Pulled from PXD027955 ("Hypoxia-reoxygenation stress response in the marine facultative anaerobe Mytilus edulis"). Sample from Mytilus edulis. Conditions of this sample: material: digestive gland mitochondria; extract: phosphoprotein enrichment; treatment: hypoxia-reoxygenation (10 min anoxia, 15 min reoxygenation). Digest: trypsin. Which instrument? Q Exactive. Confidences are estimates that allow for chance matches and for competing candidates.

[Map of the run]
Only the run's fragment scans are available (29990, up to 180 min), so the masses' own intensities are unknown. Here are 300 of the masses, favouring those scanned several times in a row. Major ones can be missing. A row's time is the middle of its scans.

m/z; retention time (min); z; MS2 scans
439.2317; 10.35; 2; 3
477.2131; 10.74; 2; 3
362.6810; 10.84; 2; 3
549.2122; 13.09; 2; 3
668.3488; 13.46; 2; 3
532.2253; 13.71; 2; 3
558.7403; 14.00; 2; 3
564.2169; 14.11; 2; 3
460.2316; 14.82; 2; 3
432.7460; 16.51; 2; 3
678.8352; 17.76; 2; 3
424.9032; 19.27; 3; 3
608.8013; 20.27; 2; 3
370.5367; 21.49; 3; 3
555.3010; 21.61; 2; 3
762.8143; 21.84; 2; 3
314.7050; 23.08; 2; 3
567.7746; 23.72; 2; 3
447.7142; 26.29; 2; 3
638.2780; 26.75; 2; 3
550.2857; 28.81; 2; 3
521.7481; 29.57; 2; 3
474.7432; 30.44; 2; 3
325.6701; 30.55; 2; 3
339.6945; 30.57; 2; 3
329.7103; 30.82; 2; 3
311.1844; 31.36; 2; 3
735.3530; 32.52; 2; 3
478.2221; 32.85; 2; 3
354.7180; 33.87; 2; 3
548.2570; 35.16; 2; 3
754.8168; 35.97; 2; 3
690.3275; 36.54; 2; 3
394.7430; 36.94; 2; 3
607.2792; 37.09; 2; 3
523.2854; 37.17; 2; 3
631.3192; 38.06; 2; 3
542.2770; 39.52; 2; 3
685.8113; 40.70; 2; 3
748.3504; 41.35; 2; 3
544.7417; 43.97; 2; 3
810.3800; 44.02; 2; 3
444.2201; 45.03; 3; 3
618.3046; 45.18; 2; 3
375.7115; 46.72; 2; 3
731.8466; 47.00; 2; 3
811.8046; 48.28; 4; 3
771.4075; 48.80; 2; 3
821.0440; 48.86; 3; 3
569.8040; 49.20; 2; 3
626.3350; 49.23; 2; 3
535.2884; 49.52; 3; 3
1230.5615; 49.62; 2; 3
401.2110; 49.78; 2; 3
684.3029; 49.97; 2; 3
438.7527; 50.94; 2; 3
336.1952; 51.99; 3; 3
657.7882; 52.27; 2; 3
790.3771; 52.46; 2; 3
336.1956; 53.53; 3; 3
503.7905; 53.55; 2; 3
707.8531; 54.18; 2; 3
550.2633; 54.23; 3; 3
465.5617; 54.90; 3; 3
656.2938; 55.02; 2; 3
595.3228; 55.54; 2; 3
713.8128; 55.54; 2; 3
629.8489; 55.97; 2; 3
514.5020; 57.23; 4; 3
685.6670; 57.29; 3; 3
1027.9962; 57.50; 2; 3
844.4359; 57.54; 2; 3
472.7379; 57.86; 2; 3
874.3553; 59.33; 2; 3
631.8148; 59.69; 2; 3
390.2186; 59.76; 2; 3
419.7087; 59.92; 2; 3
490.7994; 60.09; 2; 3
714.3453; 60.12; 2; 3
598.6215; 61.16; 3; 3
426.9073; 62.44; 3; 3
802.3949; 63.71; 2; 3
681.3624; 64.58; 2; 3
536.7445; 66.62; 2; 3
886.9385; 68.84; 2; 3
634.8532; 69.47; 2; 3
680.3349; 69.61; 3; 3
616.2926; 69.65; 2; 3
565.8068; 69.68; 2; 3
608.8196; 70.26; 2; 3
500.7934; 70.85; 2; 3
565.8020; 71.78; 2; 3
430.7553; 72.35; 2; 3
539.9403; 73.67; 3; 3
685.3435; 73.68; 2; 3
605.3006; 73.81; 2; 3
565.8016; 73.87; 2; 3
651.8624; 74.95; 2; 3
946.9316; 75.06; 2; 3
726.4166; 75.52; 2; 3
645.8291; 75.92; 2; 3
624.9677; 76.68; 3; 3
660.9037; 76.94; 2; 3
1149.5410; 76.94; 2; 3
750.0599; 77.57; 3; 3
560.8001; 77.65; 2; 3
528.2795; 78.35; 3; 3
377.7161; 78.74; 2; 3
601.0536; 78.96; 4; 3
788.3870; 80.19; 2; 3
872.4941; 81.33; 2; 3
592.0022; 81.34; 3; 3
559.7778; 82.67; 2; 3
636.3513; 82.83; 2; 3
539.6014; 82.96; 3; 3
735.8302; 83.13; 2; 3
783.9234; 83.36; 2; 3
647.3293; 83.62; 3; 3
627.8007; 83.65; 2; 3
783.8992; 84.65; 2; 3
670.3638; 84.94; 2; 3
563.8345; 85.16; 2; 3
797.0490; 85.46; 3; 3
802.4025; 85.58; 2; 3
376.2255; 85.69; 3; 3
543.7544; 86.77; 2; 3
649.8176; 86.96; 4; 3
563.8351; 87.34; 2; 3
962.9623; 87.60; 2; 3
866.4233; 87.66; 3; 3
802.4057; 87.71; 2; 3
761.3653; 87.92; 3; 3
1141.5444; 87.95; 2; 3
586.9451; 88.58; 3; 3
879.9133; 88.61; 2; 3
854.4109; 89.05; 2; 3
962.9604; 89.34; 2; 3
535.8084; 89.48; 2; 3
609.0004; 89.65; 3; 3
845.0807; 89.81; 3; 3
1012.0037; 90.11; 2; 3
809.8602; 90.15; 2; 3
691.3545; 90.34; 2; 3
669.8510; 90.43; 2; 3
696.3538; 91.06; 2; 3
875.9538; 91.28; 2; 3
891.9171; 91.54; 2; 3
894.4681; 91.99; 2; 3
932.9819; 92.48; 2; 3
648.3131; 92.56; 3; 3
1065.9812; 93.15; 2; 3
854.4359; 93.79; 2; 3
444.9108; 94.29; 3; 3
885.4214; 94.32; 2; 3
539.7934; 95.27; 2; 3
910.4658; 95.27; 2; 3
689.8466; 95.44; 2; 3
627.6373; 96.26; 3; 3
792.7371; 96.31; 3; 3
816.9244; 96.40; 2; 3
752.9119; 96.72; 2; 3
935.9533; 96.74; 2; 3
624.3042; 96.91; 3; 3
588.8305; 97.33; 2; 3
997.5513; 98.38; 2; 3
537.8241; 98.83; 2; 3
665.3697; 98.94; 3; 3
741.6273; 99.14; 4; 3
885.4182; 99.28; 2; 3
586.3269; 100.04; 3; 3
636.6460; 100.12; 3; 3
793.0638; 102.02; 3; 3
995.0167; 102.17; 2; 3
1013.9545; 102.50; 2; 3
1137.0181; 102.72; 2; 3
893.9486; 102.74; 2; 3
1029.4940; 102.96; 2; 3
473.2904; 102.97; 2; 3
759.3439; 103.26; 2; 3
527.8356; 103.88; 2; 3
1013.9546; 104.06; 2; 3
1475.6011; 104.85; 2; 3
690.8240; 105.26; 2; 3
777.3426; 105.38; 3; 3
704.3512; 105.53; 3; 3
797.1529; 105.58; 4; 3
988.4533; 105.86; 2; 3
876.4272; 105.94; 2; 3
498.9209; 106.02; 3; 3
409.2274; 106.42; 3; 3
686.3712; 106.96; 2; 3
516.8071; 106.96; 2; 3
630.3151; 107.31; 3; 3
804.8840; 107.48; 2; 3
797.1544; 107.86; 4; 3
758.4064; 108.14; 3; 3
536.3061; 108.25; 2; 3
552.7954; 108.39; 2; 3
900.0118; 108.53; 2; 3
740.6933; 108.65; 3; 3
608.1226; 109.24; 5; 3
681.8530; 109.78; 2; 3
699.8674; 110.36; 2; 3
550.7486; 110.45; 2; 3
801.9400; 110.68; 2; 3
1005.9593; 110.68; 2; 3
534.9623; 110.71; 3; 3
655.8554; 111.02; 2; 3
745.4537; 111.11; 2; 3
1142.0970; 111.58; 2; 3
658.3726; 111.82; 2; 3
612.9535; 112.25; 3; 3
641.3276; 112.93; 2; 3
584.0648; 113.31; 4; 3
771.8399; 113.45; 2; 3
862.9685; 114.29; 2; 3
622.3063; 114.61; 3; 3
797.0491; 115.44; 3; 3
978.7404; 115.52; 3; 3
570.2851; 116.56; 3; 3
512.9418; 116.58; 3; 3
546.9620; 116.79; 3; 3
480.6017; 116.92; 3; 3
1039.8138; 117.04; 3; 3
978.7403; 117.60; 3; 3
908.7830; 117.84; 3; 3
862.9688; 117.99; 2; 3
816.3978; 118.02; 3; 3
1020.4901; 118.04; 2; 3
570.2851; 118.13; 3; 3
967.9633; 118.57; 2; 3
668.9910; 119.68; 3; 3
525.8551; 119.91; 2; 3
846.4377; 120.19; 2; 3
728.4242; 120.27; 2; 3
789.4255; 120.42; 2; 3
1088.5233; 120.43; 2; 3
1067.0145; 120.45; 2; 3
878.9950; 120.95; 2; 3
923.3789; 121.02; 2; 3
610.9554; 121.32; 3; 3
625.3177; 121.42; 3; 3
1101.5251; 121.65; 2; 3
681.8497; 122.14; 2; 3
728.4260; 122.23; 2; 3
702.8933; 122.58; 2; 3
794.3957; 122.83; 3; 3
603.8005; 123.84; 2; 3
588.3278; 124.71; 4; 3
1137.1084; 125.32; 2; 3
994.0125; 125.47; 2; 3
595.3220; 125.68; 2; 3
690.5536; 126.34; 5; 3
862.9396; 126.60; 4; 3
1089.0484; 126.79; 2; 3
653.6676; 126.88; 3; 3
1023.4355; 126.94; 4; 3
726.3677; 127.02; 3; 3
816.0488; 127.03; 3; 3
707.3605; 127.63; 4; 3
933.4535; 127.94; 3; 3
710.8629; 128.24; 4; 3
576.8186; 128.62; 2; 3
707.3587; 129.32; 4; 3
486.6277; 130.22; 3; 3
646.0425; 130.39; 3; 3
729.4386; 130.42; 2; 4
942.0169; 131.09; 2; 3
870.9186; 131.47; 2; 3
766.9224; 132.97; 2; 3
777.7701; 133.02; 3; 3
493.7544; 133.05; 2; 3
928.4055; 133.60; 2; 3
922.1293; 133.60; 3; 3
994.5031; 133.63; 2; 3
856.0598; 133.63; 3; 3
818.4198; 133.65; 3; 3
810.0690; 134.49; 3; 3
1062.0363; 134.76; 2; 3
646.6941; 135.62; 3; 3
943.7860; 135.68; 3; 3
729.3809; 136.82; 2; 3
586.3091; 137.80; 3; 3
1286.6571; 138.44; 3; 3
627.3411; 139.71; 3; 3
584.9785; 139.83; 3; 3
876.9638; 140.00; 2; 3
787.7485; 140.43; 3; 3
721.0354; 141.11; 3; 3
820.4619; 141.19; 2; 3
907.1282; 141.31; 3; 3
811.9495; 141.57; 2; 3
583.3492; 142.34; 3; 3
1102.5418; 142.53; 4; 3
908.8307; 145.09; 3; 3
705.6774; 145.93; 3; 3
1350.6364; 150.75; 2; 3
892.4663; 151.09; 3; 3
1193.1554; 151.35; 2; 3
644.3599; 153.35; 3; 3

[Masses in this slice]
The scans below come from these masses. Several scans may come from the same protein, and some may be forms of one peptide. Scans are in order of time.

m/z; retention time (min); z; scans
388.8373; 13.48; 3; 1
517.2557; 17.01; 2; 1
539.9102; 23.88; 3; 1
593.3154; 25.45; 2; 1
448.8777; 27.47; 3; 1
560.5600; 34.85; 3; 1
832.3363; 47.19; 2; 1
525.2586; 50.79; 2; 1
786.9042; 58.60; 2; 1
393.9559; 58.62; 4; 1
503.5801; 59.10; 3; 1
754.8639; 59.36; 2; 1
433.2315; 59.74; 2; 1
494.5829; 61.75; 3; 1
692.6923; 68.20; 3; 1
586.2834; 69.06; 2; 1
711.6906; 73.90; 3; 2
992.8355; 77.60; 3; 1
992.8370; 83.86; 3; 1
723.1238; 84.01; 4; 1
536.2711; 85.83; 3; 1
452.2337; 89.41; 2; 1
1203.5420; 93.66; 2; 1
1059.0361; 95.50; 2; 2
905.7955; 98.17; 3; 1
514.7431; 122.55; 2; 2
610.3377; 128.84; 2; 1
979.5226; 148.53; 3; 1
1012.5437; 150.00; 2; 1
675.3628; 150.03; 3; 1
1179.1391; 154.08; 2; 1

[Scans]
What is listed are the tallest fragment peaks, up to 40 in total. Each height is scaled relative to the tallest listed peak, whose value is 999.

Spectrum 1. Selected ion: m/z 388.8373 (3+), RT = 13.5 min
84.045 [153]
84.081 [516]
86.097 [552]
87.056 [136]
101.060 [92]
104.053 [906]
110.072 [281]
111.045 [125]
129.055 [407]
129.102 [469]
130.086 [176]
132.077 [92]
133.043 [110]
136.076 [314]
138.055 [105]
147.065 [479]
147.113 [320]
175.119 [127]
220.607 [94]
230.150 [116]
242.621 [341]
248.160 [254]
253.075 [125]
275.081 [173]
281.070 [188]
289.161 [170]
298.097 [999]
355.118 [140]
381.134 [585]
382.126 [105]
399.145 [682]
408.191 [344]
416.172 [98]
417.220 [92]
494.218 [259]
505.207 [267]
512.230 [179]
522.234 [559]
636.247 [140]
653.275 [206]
Best candidate: C[Carbamidomethyl]HTIMNC[Carbamidomethyl]TK (very high)
Source protein: Succinate dehydrogenase [ubiquinone] iron-sulfur subunit, mitochondrial (MEDL_6091, A0A8S3QA39)
Matched peaks:
* 84.081 = Imm-K-NH3
* 86.097 = Imm-L/I
* 87.056 = Imm-N
* 104.053 = Imm-M
* 110.072 = Imm-H
* 129.102 = y1-H2O
* 130.086 = y1-NH3
* 133.043 = a1
* 147.113 = y1
* 230.150 = y2-H2O
* 248.160 = y2
* 275.081 = NC[Carbamidomethyl] internal
* 298.097 = b2
* 381.134 = b3-H2O
* 399.145 = b3
* 408.191 = y3
* 494.218 = b4-H2O
* 505.207 = y4-NH3
* 512.230 = b4
* 522.234 = y4
* 636.247 = y5-NH3
* 653.275 = y5

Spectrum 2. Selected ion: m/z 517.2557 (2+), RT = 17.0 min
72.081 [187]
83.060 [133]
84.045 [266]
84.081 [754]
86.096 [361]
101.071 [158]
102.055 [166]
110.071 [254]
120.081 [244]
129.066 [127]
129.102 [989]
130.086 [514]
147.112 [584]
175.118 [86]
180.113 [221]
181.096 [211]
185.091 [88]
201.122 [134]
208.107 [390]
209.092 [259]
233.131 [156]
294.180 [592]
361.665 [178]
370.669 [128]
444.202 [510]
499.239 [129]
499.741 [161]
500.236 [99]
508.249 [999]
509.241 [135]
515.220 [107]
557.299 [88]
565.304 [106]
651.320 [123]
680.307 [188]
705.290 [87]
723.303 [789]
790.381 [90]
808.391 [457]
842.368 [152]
Best candidate: QPGADRDFK (high)
Source protein: Uncharacterized protein (MEDL_40995, A0A8S3T8K3)
Matched peaks:
* 84.045 = Imm-Q-NH3
* 84.081 = Imm-K-NH3
* 101.071 = a1
* 120.081 = Imm-F
* 129.066 = GA internal
* 129.102 = y1-H2O
* 130.086 = y1-NH3
* 147.112 = y1
* 208.107 = b2-H2O
* 209.092 = b2-NH3
* 294.180 = y2
* 361.665 = b7-H2O++
* 370.669 = b7++
* 444.202 = b8++
* 508.249 = precursor-H2O++
* 565.304 = y4
* 723.303 = b7-NH3
* 790.381 = y7-H2O
* 808.391 = y7

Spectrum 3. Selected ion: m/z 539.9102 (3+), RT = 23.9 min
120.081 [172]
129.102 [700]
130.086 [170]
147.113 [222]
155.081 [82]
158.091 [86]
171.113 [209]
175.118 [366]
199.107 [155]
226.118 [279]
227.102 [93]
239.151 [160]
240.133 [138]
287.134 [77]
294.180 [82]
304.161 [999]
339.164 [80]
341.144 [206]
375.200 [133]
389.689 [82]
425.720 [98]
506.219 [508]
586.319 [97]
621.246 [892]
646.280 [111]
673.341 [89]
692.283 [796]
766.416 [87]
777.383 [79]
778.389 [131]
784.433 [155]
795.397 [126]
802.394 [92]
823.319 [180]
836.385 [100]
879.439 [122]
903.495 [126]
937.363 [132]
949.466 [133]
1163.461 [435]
Best candidate: TPQKPENMADSDER (very high)
Source protein: Protein odr-4 homolog (MEDL_40987, A0A8S3TBL0)
Matched peaks:
* 158.091 = y1-NH3
* 171.113 = a2
* 175.118 = y1
* 199.107 = b2
* 226.118 = PQ internal
* 227.102 = PE internal
* 287.134 = y2-NH3
* 304.161 = y2
* 341.144 = PEN internal
* 389.689 = b7-NH3++
* 506.219 = y4
* 621.246 = y5
* 646.280 = y11++
* 692.283 = y6
* 777.383 = b7-H2O
* 795.397 = b7
* 823.319 = y7
* 937.363 = y8
* 1163.461 = y10

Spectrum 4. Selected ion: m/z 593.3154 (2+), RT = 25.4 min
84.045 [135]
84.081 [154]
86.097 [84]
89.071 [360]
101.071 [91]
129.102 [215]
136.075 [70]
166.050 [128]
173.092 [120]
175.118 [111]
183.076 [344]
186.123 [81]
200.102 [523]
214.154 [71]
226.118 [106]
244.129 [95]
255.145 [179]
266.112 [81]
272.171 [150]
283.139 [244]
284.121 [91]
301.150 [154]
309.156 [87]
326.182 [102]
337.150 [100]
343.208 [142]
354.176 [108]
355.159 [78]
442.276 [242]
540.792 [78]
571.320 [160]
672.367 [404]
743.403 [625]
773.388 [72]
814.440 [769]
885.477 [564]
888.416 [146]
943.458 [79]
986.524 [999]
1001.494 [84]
Best candidate: AQTAAATEVAPR (very high)
Source protein: Succinate dehydrogenase [ubiquinone] iron-sulfur subunit, mitochondrial (MEDL_6091, A0A8S3QA39)
Matched peaks:
* 84.045 = Imm-E-H2O
* 101.071 = Imm-Q
* 173.092 = TA internal
* 175.118 = y1
* 183.076 = b2-NH3
* 200.102 = b2
* 226.118 = TAA-H2O internal
* 244.129 = TAA internal
* 255.145 = y2-NH3
* 272.171 = y2
* 283.139 = b3-H2O
* 284.121 = b3-NH3
* 301.150 = b3
* 326.182 = y3-NH3
* 343.208 = y3
* 354.176 = b4-H2O
* 355.159 = b4-NH3
* 442.276 = y4
* 571.320 = y5
* 672.367 = y6
* 743.403 = y7
* 814.440 = y8
* 885.477 = y9
* 986.524 = y10

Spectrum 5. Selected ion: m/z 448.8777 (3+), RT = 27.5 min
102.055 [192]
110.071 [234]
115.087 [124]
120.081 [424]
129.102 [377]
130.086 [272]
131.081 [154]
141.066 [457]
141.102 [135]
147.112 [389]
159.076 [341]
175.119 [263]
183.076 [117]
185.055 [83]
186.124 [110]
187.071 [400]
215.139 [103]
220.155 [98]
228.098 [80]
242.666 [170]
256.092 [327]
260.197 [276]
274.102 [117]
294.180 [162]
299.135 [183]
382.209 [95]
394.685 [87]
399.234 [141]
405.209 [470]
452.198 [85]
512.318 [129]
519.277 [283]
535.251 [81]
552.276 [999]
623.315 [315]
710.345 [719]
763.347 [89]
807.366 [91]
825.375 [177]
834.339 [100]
Best candidate: AQEIDHNNEFK (high)
Source protein: Isovaleryl-CoA dehydrogenase, mitochondrial (MEDL_60500, A0A8S3V1L6)
Matched peaks:
* 102.055 = Imm-E
* 110.071 = Imm-H
* 120.081 = Imm-F
* 129.102 = y1-H2O
* 130.086 = y1-NH3
* 147.112 = y1
* 183.076 = b2-NH3
* 294.180 = y2
* 394.685 = y6++
* 405.209 = y3-H2O
* 452.198 = y7++

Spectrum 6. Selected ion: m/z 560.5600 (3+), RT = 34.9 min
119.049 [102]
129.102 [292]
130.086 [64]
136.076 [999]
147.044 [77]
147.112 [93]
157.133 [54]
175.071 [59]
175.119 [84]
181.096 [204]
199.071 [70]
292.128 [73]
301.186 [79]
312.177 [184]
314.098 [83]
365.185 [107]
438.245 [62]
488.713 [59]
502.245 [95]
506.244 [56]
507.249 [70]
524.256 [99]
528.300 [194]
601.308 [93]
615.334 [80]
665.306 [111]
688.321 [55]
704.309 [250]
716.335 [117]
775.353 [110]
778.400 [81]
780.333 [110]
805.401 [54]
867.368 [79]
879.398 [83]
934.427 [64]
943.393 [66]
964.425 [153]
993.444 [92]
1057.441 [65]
Best candidate: YQDSENYDYHAM[Oxidation]K (very high)
Source protein: Uncharacterized protein (MEDL_40995, A0A8S3T8K3)
Matched peaks:
* 129.102 = y1-H2O
* 130.086 = y1-NH3
* 136.076 = Imm-Y
* 147.112 = y1
* 292.128 = b2
* 301.186 = y3-CH4SO
* 365.185 = y3
* 438.245 = y4-CH4SO
* 502.245 = y4
* 601.308 = y5-CH4SO
* 665.306 = y5
* 716.335 = y6-CH4SO
* 780.333 = y6
* 879.398 = y7-CH4SO
* 943.393 = y7
* 993.444 = y8-CH4SO
* 1057.441 = y8

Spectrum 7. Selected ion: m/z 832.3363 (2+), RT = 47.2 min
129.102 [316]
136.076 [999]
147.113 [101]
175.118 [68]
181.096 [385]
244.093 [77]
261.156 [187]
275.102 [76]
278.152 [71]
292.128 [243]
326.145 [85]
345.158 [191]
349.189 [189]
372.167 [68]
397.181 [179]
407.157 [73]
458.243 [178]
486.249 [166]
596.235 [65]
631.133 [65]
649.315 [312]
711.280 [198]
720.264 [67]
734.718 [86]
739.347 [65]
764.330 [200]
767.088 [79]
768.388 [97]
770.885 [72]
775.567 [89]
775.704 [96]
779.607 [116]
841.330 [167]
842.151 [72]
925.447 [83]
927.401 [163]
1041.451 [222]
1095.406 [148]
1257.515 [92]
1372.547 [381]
Compared with scan 6, this peptide measures about 16.00 Da lighter. The peaks in common include that scan's b2 and y1. Moved by the same mass: that scan's y3 to 349.189, y4 to 486.249, y5 to 649.315, y6 to 764.330, y7 to 927.401.
Best candidate: YQDSENYDYHAMK (very high)
Source protein: Uncharacterized protein (MEDL_40995, A0A8S3T8K3)
Matched peaks:
* 129.102 = y1-H2O
* 136.076 = Imm-Y
* 147.113 = y1
* 244.093 = QD internal
* 275.102 = b2-NH3
* 278.152 = y2
* 292.128 = b2
* 349.189 = y3
* 372.167 = YHA internal
* 407.157 = b3
* 486.249 = y4
* 649.315 = y5
* 764.330 = y6
* 927.401 = y7
* 1041.451 = y8
* 1257.515 = y10
* 1372.547 = y11

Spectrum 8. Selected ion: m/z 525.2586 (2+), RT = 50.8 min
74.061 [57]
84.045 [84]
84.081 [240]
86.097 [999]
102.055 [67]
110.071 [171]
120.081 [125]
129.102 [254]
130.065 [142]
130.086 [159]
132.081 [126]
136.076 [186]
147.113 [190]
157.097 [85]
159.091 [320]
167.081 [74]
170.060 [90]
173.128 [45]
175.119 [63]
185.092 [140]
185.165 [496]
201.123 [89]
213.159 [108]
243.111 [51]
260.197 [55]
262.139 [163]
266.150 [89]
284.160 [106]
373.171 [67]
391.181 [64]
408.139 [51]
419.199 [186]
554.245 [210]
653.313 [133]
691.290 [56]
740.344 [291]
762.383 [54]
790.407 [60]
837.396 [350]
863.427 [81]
Best candidate: WTENQMIK (very high)
Source protein: Ras-related protein Rab (MEDL_11333, A0A8S3QP68)
Matched peaks:
* 74.061 = Imm-T
* 84.045 = Imm-E-H2O
* 84.081 = Imm-K-NH3
* 86.097 = Imm-L/I
* 102.055 = Imm-E
* 129.102 = y1-H2O
* 130.086 = y1-NH3
* 147.113 = y1
* 159.091 = Imm-W
* 260.197 = y2
* 762.383 = y6
* 863.427 = y7

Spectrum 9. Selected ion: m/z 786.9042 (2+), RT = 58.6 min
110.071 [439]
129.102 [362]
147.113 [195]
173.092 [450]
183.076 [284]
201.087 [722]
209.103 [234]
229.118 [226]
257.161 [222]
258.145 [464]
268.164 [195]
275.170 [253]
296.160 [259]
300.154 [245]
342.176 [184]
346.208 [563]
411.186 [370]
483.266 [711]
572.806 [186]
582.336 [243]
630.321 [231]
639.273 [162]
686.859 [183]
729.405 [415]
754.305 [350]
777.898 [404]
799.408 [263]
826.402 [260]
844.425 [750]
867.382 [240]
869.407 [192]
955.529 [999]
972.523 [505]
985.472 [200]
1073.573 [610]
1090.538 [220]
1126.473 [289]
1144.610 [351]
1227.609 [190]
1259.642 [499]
Best candidate: EALDATKDFVHAQK (very high)
Source protein: ATP synthase subunit b (MEDL_26226, A0A8S3S1F7)
Matched peaks:
* 110.071 = Imm-H
* 129.102 = y1-H2O
* 147.113 = y1
* 173.092 = a2
* 183.076 = b2-H2O
* 201.087 = b2
* 209.103 = HA internal
* 229.118 = LD internal
* 257.161 = y2-H2O
* 258.145 = y2-NH3
* 275.170 = y2
* 296.160 = b3-H2O
* 300.154 = ALD internal
* 346.208 = y3
* 411.186 = b4-H2O
* 483.266 = y4
* 572.806 = y10++
* 582.336 = y5
* 630.321 = y11++
* 686.859 = y12++
* 729.405 = y6
* 777.898 = precursor-H2O++
* 826.402 = b8-H2O
* 844.425 = y7
* 972.523 = y8
* 1073.573 = y9
* 1090.538 = b10
* 1144.610 = y10
* 1227.609 = b11
* 1259.642 = y11

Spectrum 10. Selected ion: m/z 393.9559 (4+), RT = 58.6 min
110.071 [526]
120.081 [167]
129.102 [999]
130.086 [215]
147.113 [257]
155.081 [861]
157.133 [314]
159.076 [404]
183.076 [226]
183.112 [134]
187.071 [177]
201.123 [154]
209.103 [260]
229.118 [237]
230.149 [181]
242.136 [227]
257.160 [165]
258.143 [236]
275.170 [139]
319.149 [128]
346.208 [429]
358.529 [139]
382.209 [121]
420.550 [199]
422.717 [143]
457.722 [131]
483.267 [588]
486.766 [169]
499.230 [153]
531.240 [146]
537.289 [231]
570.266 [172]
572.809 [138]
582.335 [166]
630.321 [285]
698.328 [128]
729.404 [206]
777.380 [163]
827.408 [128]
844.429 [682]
The same neutral mass as scan 9, in a different charge state and at about the same time. Recurring here: that scan's y2, y3, y4, y5, y6, y7, y10++ and y11++.
Best candidate: EALDATKDFVHAQK (very high)
Source protein: ATP synthase subunit b (MEDL_26226, A0A8S3S1F7)
Matched peaks:
* 110.071 = Imm-H
* 120.081 = Imm-F
* 129.102 = y1-H2O
* 130.086 = y1-NH3
* 147.113 = y1
* 159.076 = DA-CO internal
* 183.076 = b2-H2O
* 187.071 = DA internal
* 201.123 = LD-CO internal
* 209.103 = HA internal
* 229.118 = LD internal
* 230.149 = TK internal
* 242.136 = y4++
* 257.160 = y2-H2O
* 258.143 = y2-NH3
* 275.170 = y2
* 346.208 = y3
* 358.529 = y9+++
* 382.209 = y10+++
* 420.550 = y11+++
* 422.717 = y7++
* 483.267 = y4
* 486.766 = y8++
* 499.230 = DFVH internal
* 537.289 = y9++
* 572.809 = y10++
* 582.335 = y5
* 630.321 = y11++
* 729.404 = y6
* 827.408 = y7-NH3
* 844.429 = y7

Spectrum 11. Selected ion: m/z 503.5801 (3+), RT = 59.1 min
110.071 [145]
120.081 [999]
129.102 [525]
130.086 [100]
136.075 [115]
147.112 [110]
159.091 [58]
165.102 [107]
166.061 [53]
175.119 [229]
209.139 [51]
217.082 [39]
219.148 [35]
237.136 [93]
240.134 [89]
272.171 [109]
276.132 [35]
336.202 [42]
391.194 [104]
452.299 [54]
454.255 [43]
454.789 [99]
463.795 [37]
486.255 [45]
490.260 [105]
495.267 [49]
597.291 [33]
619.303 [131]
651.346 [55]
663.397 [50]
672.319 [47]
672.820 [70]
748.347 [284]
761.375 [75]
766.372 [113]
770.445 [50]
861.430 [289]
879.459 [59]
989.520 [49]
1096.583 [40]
Best candidate: FQDEKLEEVTDR (very high)
Source protein: Protein odr-4 homolog (MEDL_40987, A0A8S3TBL0)
Matched peaks:
* 120.081 = Imm-F
* 175.119 = y1
* 217.082 = TD internal
* 276.132 = b2
* 391.194 = y3
* 486.255 = y8-H2O++
* 490.260 = y4
* 495.267 = y8++
* 619.303 = y5
* 672.319 = y11-H2O++
* 672.820 = y11-NH3++
* 748.347 = y6
* 761.375 = b6
* 861.430 = y7
* 989.520 = y8

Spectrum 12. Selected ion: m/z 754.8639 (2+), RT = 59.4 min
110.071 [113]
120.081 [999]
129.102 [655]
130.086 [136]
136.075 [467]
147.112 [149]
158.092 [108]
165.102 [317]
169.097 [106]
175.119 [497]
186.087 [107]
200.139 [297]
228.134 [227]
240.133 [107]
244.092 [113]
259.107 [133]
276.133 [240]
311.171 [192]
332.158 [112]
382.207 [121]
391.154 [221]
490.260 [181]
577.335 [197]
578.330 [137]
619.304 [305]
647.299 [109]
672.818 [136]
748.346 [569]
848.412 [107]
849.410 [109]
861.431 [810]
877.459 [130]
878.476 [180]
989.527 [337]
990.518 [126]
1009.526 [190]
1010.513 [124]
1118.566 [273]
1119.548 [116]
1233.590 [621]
The same neutral mass as scan 11, at another charge and at about the same time. The peaks in common include scan 11's b2, y1, y4, y5, y6, y7 and y8.
Best candidate: FQDEKLEEVTDR (very high)
Source protein: Protein odr-4 homolog (MEDL_40987, A0A8S3TBL0)
Matched peaks:
* 120.081 = Imm-F
* 158.092 = y1-NH3
* 175.119 = y1
* 244.092 = QD internal
* 259.107 = b2-NH3
* 276.133 = b2
* 490.260 = y4
* 619.304 = y5
* 672.818 = y11-NH3++
* 748.346 = y6
* 861.431 = y7
* 989.527 = y8
* 1118.566 = y9
* 1233.590 = y10

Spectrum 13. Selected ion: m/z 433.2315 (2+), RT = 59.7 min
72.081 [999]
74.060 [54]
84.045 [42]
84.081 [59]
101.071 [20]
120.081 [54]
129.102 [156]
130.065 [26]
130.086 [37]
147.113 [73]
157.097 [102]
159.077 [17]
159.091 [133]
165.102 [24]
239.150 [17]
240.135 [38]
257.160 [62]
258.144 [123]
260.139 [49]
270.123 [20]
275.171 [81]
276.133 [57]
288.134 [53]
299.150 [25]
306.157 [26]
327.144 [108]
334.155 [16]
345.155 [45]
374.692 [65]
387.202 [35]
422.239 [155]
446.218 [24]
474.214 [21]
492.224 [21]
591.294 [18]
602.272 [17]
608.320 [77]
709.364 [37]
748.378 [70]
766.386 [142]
Best candidate: VGTWFQK (very high)
Source protein: ATP synthase subunit b (MEDL_26226, A0A8S3S1F7)
Matched peaks:
* 72.081 = Imm-V
* 74.060 = Imm-T
* 84.045 = Imm-Q-NH3
* 84.081 = Imm-K-NH3
* 101.071 = Imm-Q
* 120.081 = Imm-F
* 129.102 = a2
* 130.086 = y1-NH3
* 147.113 = y1
* 157.097 = b2
* 159.077 = GT internal
* 159.091 = Imm-W
* 240.135 = b3-H2O
* 257.160 = y2-H2O
* 258.144 = b3
* 260.139 = TW-CO internal
* 270.123 = TW-H2O internal
* 275.171 = y2
* 276.133 = FQ internal
* 288.134 = TW internal
* 306.157 = WF-CO internal
* 327.144 = GTW-H2O internal
* 334.155 = WF internal
* 345.155 = GTW internal
* 374.692 = y6-H2O++
* 422.239 = y3
* 492.224 = GTWF internal
* 591.294 = b5
* 608.320 = y4
* 709.364 = y5
* 748.378 = y6-H2O
* 766.386 = y6

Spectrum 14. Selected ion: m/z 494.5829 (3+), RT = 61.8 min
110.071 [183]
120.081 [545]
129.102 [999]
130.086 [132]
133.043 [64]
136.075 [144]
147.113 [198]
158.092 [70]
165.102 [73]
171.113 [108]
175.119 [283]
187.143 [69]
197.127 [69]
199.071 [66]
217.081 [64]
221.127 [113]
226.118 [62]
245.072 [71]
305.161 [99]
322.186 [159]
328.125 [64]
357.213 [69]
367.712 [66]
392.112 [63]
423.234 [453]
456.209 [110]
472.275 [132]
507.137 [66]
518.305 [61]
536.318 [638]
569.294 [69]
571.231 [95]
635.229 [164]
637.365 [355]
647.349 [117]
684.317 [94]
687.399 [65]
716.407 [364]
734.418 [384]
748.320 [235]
Best candidate: IKDEM[Oxidation]DPTLTFR (very high)
Source protein: Succinate dehydrogenase [ubiquinone] iron-sulfur subunit, mitochondrial (MEDL_6091, A0A8S3QA39)
Matched peaks:
* 120.081 = Imm-F
* 158.092 = y1-NH3
* 175.119 = y1
* 305.161 = y2-NH3
* 322.186 = y2
* 357.213 = b3
* 367.712 = y6++
* 392.112 = DEM[Oxidation] internal
* 423.234 = y3
* 507.137 = DEM[Oxidation]D internal
* 518.305 = y4-H2O
* 536.318 = y4
* 569.294 = b5-CH4SO
* 637.365 = y5
* 684.317 = b6-CH4SO
* 716.407 = y6-H2O
* 734.418 = y6
* 748.320 = b6

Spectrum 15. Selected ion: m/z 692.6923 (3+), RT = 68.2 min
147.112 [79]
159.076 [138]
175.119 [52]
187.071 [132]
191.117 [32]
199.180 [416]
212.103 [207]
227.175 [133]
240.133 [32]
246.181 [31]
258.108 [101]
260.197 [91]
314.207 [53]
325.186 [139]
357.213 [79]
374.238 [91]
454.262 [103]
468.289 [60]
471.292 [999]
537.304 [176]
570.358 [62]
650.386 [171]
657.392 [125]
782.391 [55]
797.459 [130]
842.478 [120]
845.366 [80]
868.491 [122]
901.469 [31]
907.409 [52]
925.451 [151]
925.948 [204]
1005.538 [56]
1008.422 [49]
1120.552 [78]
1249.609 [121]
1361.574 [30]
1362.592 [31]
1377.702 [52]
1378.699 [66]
Best candidate: LLSAEGQKEDYGQSVPNLK (very high)
Source protein: Translation initiation factor eIF2B subunit beta (MEDL_54918, A0A8S3UGC6)
Matched peaks:
* 147.112 = y1
* 159.076 = SA internal
* 187.071 = EG internal
* 199.180 = a2
* 212.103 = PN internal
* 227.175 = b2
* 258.108 = AEG internal
* 260.197 = y2
* 314.207 = b3
* 325.186 = PNL internal
* 357.213 = y3-NH3
* 374.238 = y3
* 454.262 = y4-NH3
* 471.292 = y4
* 570.358 = y5
* 657.392 = y6
* 842.478 = y8
* 925.451 = y17++
* 925.948 = y17++ M+1
* 1005.538 = y9
* 1120.552 = y10
* 1249.609 = y11
* 1377.702 = y12
* 1378.699 = y12 M+1

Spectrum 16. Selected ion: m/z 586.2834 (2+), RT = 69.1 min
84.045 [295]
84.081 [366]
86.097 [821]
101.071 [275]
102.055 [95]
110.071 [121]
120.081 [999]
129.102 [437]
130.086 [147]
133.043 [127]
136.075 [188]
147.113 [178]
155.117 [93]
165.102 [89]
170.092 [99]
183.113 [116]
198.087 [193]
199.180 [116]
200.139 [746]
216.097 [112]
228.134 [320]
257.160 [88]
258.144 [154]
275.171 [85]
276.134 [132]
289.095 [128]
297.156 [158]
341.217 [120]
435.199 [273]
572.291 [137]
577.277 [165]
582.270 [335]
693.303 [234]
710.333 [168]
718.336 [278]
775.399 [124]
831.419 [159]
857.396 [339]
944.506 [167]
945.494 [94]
Best candidate: QSVFQFC[Carbamidomethyl]QK (very high)
Source protein: Isovaleryl-CoA dehydrogenase, mitochondrial (MEDL_60500, A0A8S3V1L6)
Matched peaks:
* 84.045 = Imm-Q-NH3
* 84.081 = Imm-K-NH3
* 101.071 = a1
* 120.081 = Imm-F
* 129.102 = y1-H2O
* 130.086 = y1-NH3
* 133.043 = Imm-C(cam)
* 147.113 = y1
* 198.087 = b2-H2O
* 216.097 = b2
* 257.160 = y2-H2O
* 258.144 = y2-NH3
* 275.171 = y2
* 276.134 = FQ internal
* 289.095 = C[Carbamidomethyl]Q internal
* 297.156 = b3-H2O
* 435.199 = y3
* 577.277 = precursor-H2O++
* 582.270 = y4
* 693.303 = y5-NH3
* 710.333 = y5
* 857.396 = y6

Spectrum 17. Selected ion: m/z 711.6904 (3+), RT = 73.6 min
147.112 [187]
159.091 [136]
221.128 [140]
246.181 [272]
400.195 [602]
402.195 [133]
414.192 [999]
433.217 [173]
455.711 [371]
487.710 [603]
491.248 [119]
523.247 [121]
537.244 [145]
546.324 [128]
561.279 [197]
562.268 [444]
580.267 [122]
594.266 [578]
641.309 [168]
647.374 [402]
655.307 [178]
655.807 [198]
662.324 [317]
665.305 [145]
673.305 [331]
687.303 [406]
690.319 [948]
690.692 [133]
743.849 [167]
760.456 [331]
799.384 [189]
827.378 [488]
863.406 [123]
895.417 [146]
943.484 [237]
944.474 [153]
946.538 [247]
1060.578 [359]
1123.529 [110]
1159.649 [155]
Best candidate: RFEQEHM[Oxidation]VNWITSNVVK (very high)
Source protein: ATP synthase subunit b (MEDL_26226, A0A8S3S1F7)
Matched peaks:
* 147.112 = y1
* 159.091 = Imm-W
* 246.181 = y2
* 400.195 = VNW internal
* 402.195 = TSNV internal
* 414.192 = b6++
* 433.217 = b3
* 487.710 = b7++
* 537.244 = b8++
* 546.324 = y5
* 561.279 = b4
* 594.266 = b9++
* 647.374 = y6
* 662.324 = a5
* 687.303 = b10++
* 690.319 = b5
* 743.849 = b11++
* 760.456 = y7
* 799.384 = a6
* 827.378 = b6
* 946.538 = y8
* 1060.578 = y9
* 1123.529 = b9-CH4SO
* 1159.649 = y10

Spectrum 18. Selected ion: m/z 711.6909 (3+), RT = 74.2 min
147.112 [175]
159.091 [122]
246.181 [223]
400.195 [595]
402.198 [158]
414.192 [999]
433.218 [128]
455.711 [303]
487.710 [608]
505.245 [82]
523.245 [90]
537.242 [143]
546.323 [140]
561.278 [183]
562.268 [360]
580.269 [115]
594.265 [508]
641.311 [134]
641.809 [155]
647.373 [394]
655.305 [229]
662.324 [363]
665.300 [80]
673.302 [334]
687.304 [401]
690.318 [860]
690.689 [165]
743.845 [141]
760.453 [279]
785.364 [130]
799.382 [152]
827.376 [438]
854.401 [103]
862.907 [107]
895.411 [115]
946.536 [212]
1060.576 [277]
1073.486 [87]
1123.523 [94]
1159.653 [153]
The same precursor as scan 17. Recurring here: scan 17's y1, y2, y5, y6, y7, y8, y9 and y10.
Best candidate: RFEQEHM[Oxidation]VNWITSNVVK (very high)
Source protein: ATP synthase subunit b (MEDL_26226, A0A8S3S1F7)
Matched peaks:
* 147.112 = y1
* 159.091 = Imm-W
* 246.181 = y2
* 400.195 = VNW internal
* 402.198 = TSNV internal
* 414.192 = b6++
* 433.218 = b3
* 487.710 = b7++
* 537.242 = b8++
* 546.323 = y5
* 561.278 = b4
* 594.265 = b9++
* 647.373 = y6
* 662.324 = a5
* 687.304 = b10++
* 690.318 = b5
* 743.845 = b11++
* 760.453 = y7
* 785.364 = b12-H2O++
* 799.382 = a6
* 827.376 = b6
* 946.536 = y8
* 1060.576 = y9
* 1073.486 = b8
* 1123.523 = b9-CH4SO
* 1159.653 = y10

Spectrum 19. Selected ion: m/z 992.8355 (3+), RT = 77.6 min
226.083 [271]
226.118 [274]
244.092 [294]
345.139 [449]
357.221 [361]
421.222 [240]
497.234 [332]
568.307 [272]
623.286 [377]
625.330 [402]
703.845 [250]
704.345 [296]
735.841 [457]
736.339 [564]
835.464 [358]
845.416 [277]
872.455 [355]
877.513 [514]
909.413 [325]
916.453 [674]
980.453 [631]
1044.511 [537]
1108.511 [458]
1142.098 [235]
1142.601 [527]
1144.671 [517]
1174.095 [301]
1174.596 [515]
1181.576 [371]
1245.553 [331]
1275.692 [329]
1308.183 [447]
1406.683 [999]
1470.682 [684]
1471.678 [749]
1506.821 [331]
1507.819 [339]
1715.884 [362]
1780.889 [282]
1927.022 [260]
Best candidate: SSSTPAVGGDKPLPVLPQHQAMIEDM[Oxidation]VR (high)
Source protein: ATP synthase subunit b (MEDL_26226, A0A8S3S1F7)
Matched peaks:
* 244.092 = b3-H2O
* 345.139 = b4-H2O
* 357.221 = y3-CH4SO
* 421.222 = y3
* 497.234 = PAVGGD internal
* 623.286 = y10++
* 703.845 = y12-CH4SO++
* 704.345 = y12-CH4SO++ M+1
* 735.841 = y12++
* 736.339 = y12++ M+1
* 845.416 = y7-CH4SO
* 909.413 = y7
* 916.453 = y8-CH4SO
* 980.453 = y8
* 1044.511 = y9-CH4SO
* 1108.511 = y9
* 1142.098 = y21-CH4SO++
* 1142.601 = y21-CH4SO++ M+1
* 1174.095 = y21++
* 1174.596 = y21++ M+1
* 1181.576 = y10-CH4SO
* 1245.553 = y10
* 1406.683 = y12-CH4SO
* 1470.682 = y12
* 1471.678 = y12 M+1
* 1506.821 = b16
* 1507.819 = b16 M+1
* 1715.884 = y15-CH4SO

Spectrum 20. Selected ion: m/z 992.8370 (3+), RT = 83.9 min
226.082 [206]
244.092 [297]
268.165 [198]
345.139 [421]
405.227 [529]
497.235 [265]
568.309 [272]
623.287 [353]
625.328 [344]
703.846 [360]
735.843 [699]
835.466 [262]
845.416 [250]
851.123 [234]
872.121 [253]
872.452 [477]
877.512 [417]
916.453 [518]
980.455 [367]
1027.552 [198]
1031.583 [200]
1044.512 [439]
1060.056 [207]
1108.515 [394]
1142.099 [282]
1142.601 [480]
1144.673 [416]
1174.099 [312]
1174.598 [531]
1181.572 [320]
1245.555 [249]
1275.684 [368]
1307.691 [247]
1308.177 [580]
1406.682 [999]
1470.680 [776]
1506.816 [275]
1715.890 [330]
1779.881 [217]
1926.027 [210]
Same precursor as scan 19, but 6 min later. A modification may sit on another residue here, which would move the fragments between the two sites. Recurring here: scan 19's b16, y8, y9, y10, y10++, y12, y12++ and y21++.
Best candidate: SSSTPAVGGDKPLPVLPQHQAM[Oxidation]IEDMVR (high)
Source protein: ATP synthase subunit b (MEDL_26226, A0A8S3S1F7)
Matched peaks:
* 244.092 = b3-H2O
* 268.165 = PAV internal
* 345.139 = b4-H2O
* 405.227 = y3
* 497.235 = PAVGGD internal
* 623.287 = y10++
* 703.846 = y12-CH4SO++
* 735.843 = y12++
* 845.416 = y7-CH4SO
* 916.453 = y8-CH4SO
* 980.455 = y8
* 1044.512 = y9-CH4SO
* 1108.515 = y9
* 1142.099 = y21-CH4SO++
* 1142.601 = y21-CH4SO++ M+1
* 1174.099 = y21++
* 1174.598 = y21++ M+1
* 1181.572 = y10-CH4SO
* 1245.555 = y10
* 1275.684 = y24-CH4SO++
* 1307.691 = y24++
* 1406.682 = y12-CH4SO
* 1470.680 = y12
* 1506.816 = b16
* 1715.890 = y15-CH4SO
* 1779.881 = y15
* 1926.027 = y17-CH4SO

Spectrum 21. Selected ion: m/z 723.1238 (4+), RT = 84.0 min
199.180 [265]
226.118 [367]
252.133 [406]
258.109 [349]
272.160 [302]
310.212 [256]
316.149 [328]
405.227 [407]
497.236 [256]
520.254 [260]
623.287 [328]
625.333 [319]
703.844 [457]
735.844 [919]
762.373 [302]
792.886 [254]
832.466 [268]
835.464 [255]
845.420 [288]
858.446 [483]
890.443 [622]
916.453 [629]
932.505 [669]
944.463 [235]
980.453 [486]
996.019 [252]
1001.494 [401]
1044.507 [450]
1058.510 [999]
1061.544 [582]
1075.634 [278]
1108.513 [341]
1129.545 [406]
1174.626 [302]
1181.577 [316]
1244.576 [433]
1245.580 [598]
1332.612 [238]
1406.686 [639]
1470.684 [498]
Relative to scan 19, the neutral mass is about 87.02 Da lighter. The peaks in common include scan 19's y8, y9, y10, y10++, y12 and y12++.
Best candidate: SSTPAVGGDKPLPVLPQHQAM[Oxidation]IEDMVR (high)
Source protein: ATP synthase subunit b (MEDL_26226, A0A8S3S1F7)
Matched peaks:
* 258.109 = b3-H2O
* 310.212 = LPV internal
* 316.149 = y5-H2O++
* 405.227 = y3
* 497.236 = PAVGGD internal
* 520.254 = y4
* 623.287 = y10++
* 703.844 = y12-CH4SO++
* 735.844 = y12++
* 762.373 = y6
* 845.420 = y7-CH4SO
* 858.446 = y15-CH4SO++
* 890.443 = y15++
* 916.453 = y8-CH4SO
* 980.453 = y8
* 1044.507 = y9-CH4SO
* 1108.513 = y9
* 1181.577 = y10-CH4SO
* 1245.580 = y10
* 1406.686 = y12-CH4SO
* 1470.684 = y12

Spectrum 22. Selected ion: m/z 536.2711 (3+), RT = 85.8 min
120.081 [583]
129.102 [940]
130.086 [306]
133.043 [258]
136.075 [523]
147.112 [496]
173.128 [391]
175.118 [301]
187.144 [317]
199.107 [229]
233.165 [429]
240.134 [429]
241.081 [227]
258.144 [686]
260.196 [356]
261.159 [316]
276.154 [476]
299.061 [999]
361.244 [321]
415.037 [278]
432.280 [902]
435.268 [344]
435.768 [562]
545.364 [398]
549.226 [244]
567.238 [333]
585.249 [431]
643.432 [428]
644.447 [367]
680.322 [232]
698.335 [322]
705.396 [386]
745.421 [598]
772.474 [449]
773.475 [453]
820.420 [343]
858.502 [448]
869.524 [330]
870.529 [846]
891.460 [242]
Best candidate: EEEKSIADC[Carbamidomethyl]IATLK (very high)
Source protein: ATP synthase subunit b (MEDL_26226, A0A8S3S1F7)
Matched peaks:
* 129.102 = y1-H2O
* 130.086 = y1-NH3
* 133.043 = Imm-C(cam)
* 147.112 = y1
* 241.081 = b2-H2O
* 260.196 = y2
* 361.244 = y3
* 432.280 = y4
* 545.364 = y5
* 585.249 = b5-H2O
* 698.335 = b6-H2O
* 705.396 = y6
* 820.420 = y7
* 891.460 = y8

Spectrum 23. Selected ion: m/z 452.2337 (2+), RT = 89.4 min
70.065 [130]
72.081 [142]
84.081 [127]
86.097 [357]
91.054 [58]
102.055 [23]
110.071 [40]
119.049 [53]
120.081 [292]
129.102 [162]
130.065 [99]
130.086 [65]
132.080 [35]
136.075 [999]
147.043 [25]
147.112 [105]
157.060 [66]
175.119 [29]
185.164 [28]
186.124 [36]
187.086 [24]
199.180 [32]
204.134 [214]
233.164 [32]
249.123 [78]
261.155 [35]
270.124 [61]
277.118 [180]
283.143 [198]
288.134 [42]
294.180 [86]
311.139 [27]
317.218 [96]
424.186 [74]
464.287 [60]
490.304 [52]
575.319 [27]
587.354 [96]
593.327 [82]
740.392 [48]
Best candidate: YFEFIGK (very high)
Source protein: E3 ubiquitin-protein ligase (MEDL_45704, A0A8S3TH29)
Matched peaks:
* 84.081 = Imm-K-NH3
* 86.097 = Imm-L/I
* 102.055 = Imm-E
* 120.081 = Imm-F
* 129.102 = y1-H2O
* 130.086 = y1-NH3
* 136.075 = Imm-Y
* 147.112 = y1
* 186.124 = y2-H2O
* 204.134 = y2
* 249.123 = FE-CO internal
* 277.118 = FE internal
* 283.143 = a2
* 311.139 = b2
* 317.218 = y3
* 424.186 = FEF internal
* 464.287 = y4
* 575.319 = y5-H2O
* 593.327 = y5
* 740.392 = y6

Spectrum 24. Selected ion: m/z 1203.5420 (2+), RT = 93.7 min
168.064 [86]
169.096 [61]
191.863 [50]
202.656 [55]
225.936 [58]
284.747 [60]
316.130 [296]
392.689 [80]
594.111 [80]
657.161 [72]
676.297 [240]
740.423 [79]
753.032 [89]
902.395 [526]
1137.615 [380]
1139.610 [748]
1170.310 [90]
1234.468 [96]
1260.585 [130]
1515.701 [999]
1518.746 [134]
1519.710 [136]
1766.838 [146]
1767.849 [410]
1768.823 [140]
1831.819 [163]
Best candidate: TSWEAPAM[Oxidation]PASGSTLPEGWEER as its M+1 isotope (low)
Source protein: E3 ubiquitin-protein ligase (MEDL_45704, A0A8S3TH29), if the peptide is right
Matched peaks:
* 316.130 = PAM[Oxidation] internal
* 676.297 = y5
* 902.395 = y7
* 1260.585 = y11
* 1515.701 = y14
* 1766.838 = y17-CH4SO
* 1767.849 = y17-CH4SO M+1

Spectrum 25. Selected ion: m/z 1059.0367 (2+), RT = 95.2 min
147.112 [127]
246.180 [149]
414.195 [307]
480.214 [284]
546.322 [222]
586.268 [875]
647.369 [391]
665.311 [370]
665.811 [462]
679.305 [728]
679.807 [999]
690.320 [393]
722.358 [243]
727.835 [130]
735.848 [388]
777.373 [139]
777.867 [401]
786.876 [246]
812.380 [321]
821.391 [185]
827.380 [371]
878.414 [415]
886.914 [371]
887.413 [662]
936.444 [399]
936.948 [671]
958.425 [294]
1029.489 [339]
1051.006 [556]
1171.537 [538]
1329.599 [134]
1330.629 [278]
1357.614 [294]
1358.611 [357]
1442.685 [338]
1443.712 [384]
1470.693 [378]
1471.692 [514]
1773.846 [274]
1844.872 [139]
Compared with scan 17, the neutral mass is about 15.99 Da lighter. Shared peaks include that scan's b5, b6, y1, y2, y5 and y6. Moved by the same mass, divided by the ion's charge: that scan's b9++ to 586.268, b10++ to 679.305, b11++ to 735.848.
Best candidate: RFEQEHMVNWITSNVVK (very high)
Source protein: ATP synthase subunit b (MEDL_26226, A0A8S3S1F7)
Matched peaks:
* 147.112 = y1
* 246.180 = y2
* 546.322 = y5
* 586.268 = b9++
* 647.369 = y6
* 679.305 = b10++
* 679.807 = b10++ M+1
* 690.320 = b5
* 735.848 = b11++
* 777.373 = b12-H2O++
* 777.867 = b12-NH3++
* 827.380 = b6
* 886.914 = b14++
* 887.413 = b14++ M+1
* 936.444 = b15++
* 936.948 = b15++ M+1
* 958.425 = b7
* 1171.537 = b9
* 1357.614 = b10
* 1358.611 = b10 M+1
* 1470.693 = b11
* 1471.692 = b11 M+1

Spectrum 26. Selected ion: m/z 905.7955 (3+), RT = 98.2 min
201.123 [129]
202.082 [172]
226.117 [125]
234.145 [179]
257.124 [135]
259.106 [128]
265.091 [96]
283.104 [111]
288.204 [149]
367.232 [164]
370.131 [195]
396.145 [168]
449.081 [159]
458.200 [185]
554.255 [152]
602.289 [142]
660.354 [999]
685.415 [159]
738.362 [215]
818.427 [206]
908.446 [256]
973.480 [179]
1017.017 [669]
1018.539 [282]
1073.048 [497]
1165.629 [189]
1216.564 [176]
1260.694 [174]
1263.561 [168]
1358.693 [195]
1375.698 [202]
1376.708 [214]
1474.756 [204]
Best candidate: SNGQALISLQNDVDNKLSGTPSELSK (high)
Source protein: Acyl-CoA dehydrogenase family member 11 (MEDL_29000, A0A8S3S3K2)
Matched peaks:
* 201.123 = IS internal
* 202.082 = b2
* 234.145 = y2
* 257.124 = GQA internal
* 259.106 = b3
* 370.131 = b4-NH3
* 458.200 = b5
* 554.255 = b6-NH3
* 660.354 = y6
* 818.427 = y8
* 1018.539 = y10
* 1073.048 = y20++
* 1260.694 = y12
* 1358.693 = y13-NH3
* 1375.698 = y13
* 1376.708 = y13 M+1
* 1474.756 = y14

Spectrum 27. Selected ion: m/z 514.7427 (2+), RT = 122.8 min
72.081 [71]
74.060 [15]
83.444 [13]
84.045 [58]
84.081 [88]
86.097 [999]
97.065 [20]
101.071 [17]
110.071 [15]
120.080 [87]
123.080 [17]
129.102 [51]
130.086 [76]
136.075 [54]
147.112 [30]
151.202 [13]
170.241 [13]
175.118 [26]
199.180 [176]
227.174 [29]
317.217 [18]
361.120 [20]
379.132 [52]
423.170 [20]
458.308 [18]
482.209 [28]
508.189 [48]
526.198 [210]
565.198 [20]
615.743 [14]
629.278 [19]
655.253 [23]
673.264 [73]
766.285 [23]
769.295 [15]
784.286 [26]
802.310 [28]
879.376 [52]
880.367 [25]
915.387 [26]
Best candidate: no reliable match

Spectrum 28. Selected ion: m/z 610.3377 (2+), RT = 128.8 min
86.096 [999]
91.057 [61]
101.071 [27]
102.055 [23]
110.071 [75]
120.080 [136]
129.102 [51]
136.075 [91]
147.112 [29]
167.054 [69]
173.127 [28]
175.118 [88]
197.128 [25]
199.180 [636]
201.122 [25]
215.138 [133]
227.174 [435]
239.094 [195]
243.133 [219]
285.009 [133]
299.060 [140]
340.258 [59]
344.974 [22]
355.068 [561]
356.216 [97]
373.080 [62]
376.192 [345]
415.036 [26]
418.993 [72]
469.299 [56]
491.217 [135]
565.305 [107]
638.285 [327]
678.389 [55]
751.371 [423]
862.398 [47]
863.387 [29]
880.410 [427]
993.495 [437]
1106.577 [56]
Best candidate: LLLELFDSNR (very high)
Source protein: E3 ubiquitin-protein ligase (MEDL_45704, A0A8S3TH29)
Matched peaks:
* 86.096 = Imm-L/I
* 102.055 = Imm-E
* 120.080 = Imm-F
* 175.118 = y1
* 199.180 = a2
* 215.138 = LE-CO internal
* 227.174 = b2
* 243.133 = LE internal
* 340.258 = b3
* 356.216 = LLE internal
* 376.192 = y3
* 469.299 = b4
* 491.217 = y4
* 638.285 = y5
* 751.371 = y6
* 862.398 = y7-H2O
* 863.387 = y7-NH3
* 880.410 = y7
* 993.495 = y8
* 1106.577 = y9

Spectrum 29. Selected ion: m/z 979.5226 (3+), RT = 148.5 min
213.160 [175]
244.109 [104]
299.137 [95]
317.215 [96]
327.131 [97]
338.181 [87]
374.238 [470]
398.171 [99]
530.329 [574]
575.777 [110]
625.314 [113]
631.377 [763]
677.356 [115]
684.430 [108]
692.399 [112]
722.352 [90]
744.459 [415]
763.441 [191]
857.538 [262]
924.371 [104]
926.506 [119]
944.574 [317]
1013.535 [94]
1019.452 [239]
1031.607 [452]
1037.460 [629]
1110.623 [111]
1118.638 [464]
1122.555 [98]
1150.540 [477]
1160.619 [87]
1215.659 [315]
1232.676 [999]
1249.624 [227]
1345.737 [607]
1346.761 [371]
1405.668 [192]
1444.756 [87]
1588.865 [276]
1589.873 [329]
Best candidate: VILTM[Oxidation]C[Carbamidomethyl]SSELVVGWLNSSSLITGVGGIK (very high)
Source protein: ATP synthase subunit a (ATP6, Q00224)
Matched peaks:
* 213.160 = b2
* 244.109 = GW internal
* 317.215 = y3
* 374.238 = y4
* 530.329 = y6
* 631.377 = y7
* 744.459 = y8
* 857.538 = y9
* 944.574 = y10
* 1019.452 = b9-H2O
* 1031.607 = y11
* 1037.460 = b9
* 1118.638 = y12
* 1122.555 = a10
* 1150.540 = b10
* 1215.659 = y13-NH3
* 1232.676 = y13
* 1249.624 = b11
* 1588.865 = y16
* 1589.873 = y16 M+1

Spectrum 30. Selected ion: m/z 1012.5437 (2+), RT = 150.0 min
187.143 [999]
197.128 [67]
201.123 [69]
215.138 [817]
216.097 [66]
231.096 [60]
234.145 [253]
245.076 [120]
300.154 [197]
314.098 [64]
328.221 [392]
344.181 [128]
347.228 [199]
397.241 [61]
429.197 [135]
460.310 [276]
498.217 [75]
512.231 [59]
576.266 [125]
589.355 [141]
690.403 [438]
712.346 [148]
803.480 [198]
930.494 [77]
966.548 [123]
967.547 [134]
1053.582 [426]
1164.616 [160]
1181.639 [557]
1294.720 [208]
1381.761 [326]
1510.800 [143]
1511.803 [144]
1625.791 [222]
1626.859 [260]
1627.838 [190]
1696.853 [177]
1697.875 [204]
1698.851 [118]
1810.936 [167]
Best candidate: TILADESIQSYITELLSK (very high)
Source protein: Protein odr-4 homolog (MEDL_40987, A0A8S3TBL0)
Matched peaks:
* 187.143 = a2
* 197.128 = b2-H2O
* 201.123 = SI internal
* 215.138 = b2
* 216.097 = QS internal
* 231.096 = TE internal
* 234.145 = y2
* 245.076 = DE internal
* 300.154 = LAD internal
* 328.221 = b3
* 344.181 = ITE internal
* 347.228 = y3
* 429.197 = LADE internal
* 460.310 = y4
* 589.355 = y5
* 690.403 = y6
* 712.346 = b7-H2O
* 803.480 = y7
* 966.548 = y8
* 967.547 = y8 M+1
* 1053.582 = y9
* 1164.616 = y10-NH3
* 1181.639 = y10
* 1294.720 = y11
* 1381.761 = y12
* 1510.800 = y13
* 1511.803 = y13 M+1
* 1696.853 = y15

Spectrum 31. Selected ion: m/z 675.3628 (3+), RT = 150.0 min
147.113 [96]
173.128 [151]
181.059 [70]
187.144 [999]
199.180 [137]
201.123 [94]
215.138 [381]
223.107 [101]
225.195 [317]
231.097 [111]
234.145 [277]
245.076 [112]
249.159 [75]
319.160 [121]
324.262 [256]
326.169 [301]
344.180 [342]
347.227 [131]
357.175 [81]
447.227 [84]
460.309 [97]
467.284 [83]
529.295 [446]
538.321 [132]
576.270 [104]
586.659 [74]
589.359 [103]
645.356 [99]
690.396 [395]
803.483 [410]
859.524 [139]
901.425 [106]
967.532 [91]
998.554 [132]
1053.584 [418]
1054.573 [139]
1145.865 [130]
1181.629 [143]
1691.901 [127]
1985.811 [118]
Same neutral mass as scan 30, in a different charge state and at about the same time. Recurring here: that scan's y2, y3, y4, y5, y6, y7, y9 and y10.
Best candidate: TILADESIQSYITELLSK (very high)
Source protein: Protein odr-4 homolog (MEDL_40987, A0A8S3TBL0)
Matched peaks:
* 147.113 = y1
* 173.128 = SI-CO internal
* 187.144 = a2
* 201.123 = SI internal
* 215.138 = b2
* 231.097 = TE internal
* 234.145 = y2
* 245.076 = DE internal
* 326.169 = ITE-H2O internal
* 344.180 = ITE internal
* 347.227 = y3
* 460.309 = y4
* 589.359 = y5
* 690.396 = y6
* 803.483 = y7
* 1053.584 = y9
* 1181.629 = y10

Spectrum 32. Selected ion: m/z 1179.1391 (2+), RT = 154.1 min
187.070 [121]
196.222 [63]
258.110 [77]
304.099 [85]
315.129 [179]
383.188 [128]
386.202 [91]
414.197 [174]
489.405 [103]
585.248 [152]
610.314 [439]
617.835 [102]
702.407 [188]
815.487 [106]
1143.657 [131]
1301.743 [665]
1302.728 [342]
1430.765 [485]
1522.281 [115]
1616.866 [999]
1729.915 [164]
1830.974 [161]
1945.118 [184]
Best candidate: DAQVLTIWEGTTNILSLDVLR (very high)
Source protein: Acyl-CoA dehydrogenase family member 11 (MEDL_29000, A0A8S3S3K2)
Matched peaks:
* 187.070 = b2
* 315.129 = b3
* 386.202 = a4
* 414.197 = b4
* 610.314 = b6-H2O
* 702.407 = y6
* 815.487 = y7
* 1143.657 = y10
* 1301.743 = y12
* 1430.765 = y13
* 1616.866 = y14
* 1729.915 = y15
* 1830.974 = y16

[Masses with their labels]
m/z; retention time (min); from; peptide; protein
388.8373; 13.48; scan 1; C[Carbamidomethyl]HTIMNC[Carbamidomethyl]TK; Succinate dehydrogenase [ubiquinone] iron-sulfur subunit, mitochondrial (A0A8S3QA39)
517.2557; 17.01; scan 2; QPGADRDFK; Uncharacterized protein (A0A8S3T8K3)
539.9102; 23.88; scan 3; TPQKPENMADSDER; Protein odr-4 homolog (A0A8S3TBL0)
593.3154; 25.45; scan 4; AQTAAATEVAPR; Succinate dehydrogenase [ubiquinone] iron-sulfur subunit, mitochondrial (A0A8S3QA39)
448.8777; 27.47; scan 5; AQEIDHNNEFK; Isovaleryl-CoA dehydrogenase, mitochondrial (A0A8S3V1L6)
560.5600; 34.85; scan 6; YQDSENYDYHAM[Oxidation]K; Uncharacterized protein (A0A8S3T8K3)
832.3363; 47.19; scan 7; YQDSENYDYHAMK; Uncharacterized protein (A0A8S3T8K3)
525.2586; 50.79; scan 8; WTENQMIK; Ras-related protein Rab (A0A8S3QP68)
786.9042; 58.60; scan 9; EALDATKDFVHAQK; ATP synthase subunit b (A0A8S3S1F7)
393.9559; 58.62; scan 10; EALDATKDFVHAQK; ATP synthase subunit b (A0A8S3S1F7)
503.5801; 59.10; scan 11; FQDEKLEEVTDR; Protein odr-4 homolog (A0A8S3TBL0)
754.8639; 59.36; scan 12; FQDEKLEEVTDR; Protein odr-4 homolog (A0A8S3TBL0)
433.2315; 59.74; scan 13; VGTWFQK; ATP synthase subunit b (A0A8S3S1F7)
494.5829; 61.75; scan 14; IKDEM[Oxidation]DPTLTFR; Succinate dehydrogenase [ubiquinone] iron-sulfur subunit, mitochondrial (A0A8S3QA39)
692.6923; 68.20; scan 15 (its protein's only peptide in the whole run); LLSAEGQKEDYGQSVPNLK; Translation initiation factor eIF2B subunit beta (A0A8S3UGC6) (rests on one peptide)
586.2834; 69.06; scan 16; QSVFQFC[Carbamidomethyl]QK; Isovaleryl-CoA dehydrogenase, mitochondrial (A0A8S3V1L6)
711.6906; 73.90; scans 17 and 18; RFEQEHM[Oxidation]VNWITSNVVK; ATP synthase subunit b (A0A8S3S1F7)
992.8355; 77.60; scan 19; SSSTPAVGGDKPLPVLPQHQAMIEDM[Oxidation]VR; ATP synthase subunit b (A0A8S3S1F7)
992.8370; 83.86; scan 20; SSSTPAVGGDKPLPVLPQHQAM[Oxidation]IEDMVR; ATP synthase subunit b (A0A8S3S1F7)
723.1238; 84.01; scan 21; SSTPAVGGDKPLPVLPQHQAM[Oxidation]IEDMVR; ATP synthase subunit b (A0A8S3S1F7)
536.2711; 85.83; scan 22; EEEKSIADC[Carbamidomethyl]IATLK; ATP synthase subunit b (A0A8S3S1F7)
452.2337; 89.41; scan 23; YFEFIGK; E3 ubiquitin-protein ligase (A0A8S3TH29)
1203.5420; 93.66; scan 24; TSWEAPAM[Oxidation]PASGSTLPEGWEER as its M+1 isotope (uncertain); E3 ubiquitin-protein ligase (A0A8S3TH29), if the peptide is right
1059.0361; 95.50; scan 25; RFEQEHMVNWITSNVVK; ATP synthase subunit b (A0A8S3S1F7)
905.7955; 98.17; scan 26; SNGQALISLQNDVDNKLSGTPSELSK; Acyl-CoA dehydrogenase family member 11 (A0A8S3S3K2)
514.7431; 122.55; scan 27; unknown; -
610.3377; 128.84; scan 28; LLLELFDSNR; E3 ubiquitin-protein ligase (A0A8S3TH29)
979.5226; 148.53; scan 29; VILTM[Oxidation]C[Carbamidomethyl]SSELVVGWLNSSSLITGVGGIK; ATP6
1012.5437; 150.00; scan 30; TILADESIQSYITELLSK; Protein odr-4 homolog (A0A8S3TBL0)
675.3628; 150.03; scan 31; TILADESIQSYITELLSK; Protein odr-4 homolog (A0A8S3TBL0)
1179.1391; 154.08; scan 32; DAQVLTIWEGTTNILSLDVLR; Acyl-CoA dehydrogenase family member 11 (A0A8S3S3K2)

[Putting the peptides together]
- Scans 1, 4 and 14: 3 peptides of Succinate dehydrogenase [ubiquinone] iron-sulfur subunit, mitochondrial (MEDL_6091, A0A8S3QA39). These scans cover residues 25-36, 77-88 and 243-251 of its 282 residues.
- Scans 2, 6 and 7: 2 peptides of Uncharacterized protein (MEDL_40995, A0A8S3T8K3). These scans cover residues 168-180 and 208-216 of its 241 residues.
- Scans 3, 11, 12, 30 and 31: 3 peptides of Protein odr-4 homolog (MEDL_40987, A0A8S3TBL0). These scans cover residues 4-21, 68-81 and 367-378 of its 454 residues.
- Scans 5 and 16: 2 peptides of Isovaleryl-CoA dehydrogenase, mitochondrial (MEDL_60500, A0A8S3V1L6). These scans cover residues 51-59 and 65-75 of its 433 residues.
- Scans 9, 10, 13, 17, 18, 19, 20, 21, 22 and 25: 6 peptides of ATP synthase subunit b (MEDL_26226, A0A8S3S1F7). These scans cover residues 30-57, 153-159, 192-205, 243-259 and 265-278 of its 288 residues.
- Scans 23 and 28: 2 peptides of E3 ubiquitin-protein ligase (MEDL_45704, A0A8S3TH29). These scans cover residues 92-101 and 601-607 of its 841 residues. Scan 24 may belong here too.
- Scans 26 and 32: 2 peptides of Acyl-CoA dehydrogenase family member 11 (MEDL_29000, A0A8S3S3K2). These scans cover residues 250-270 and 275-300 of its 308 residues.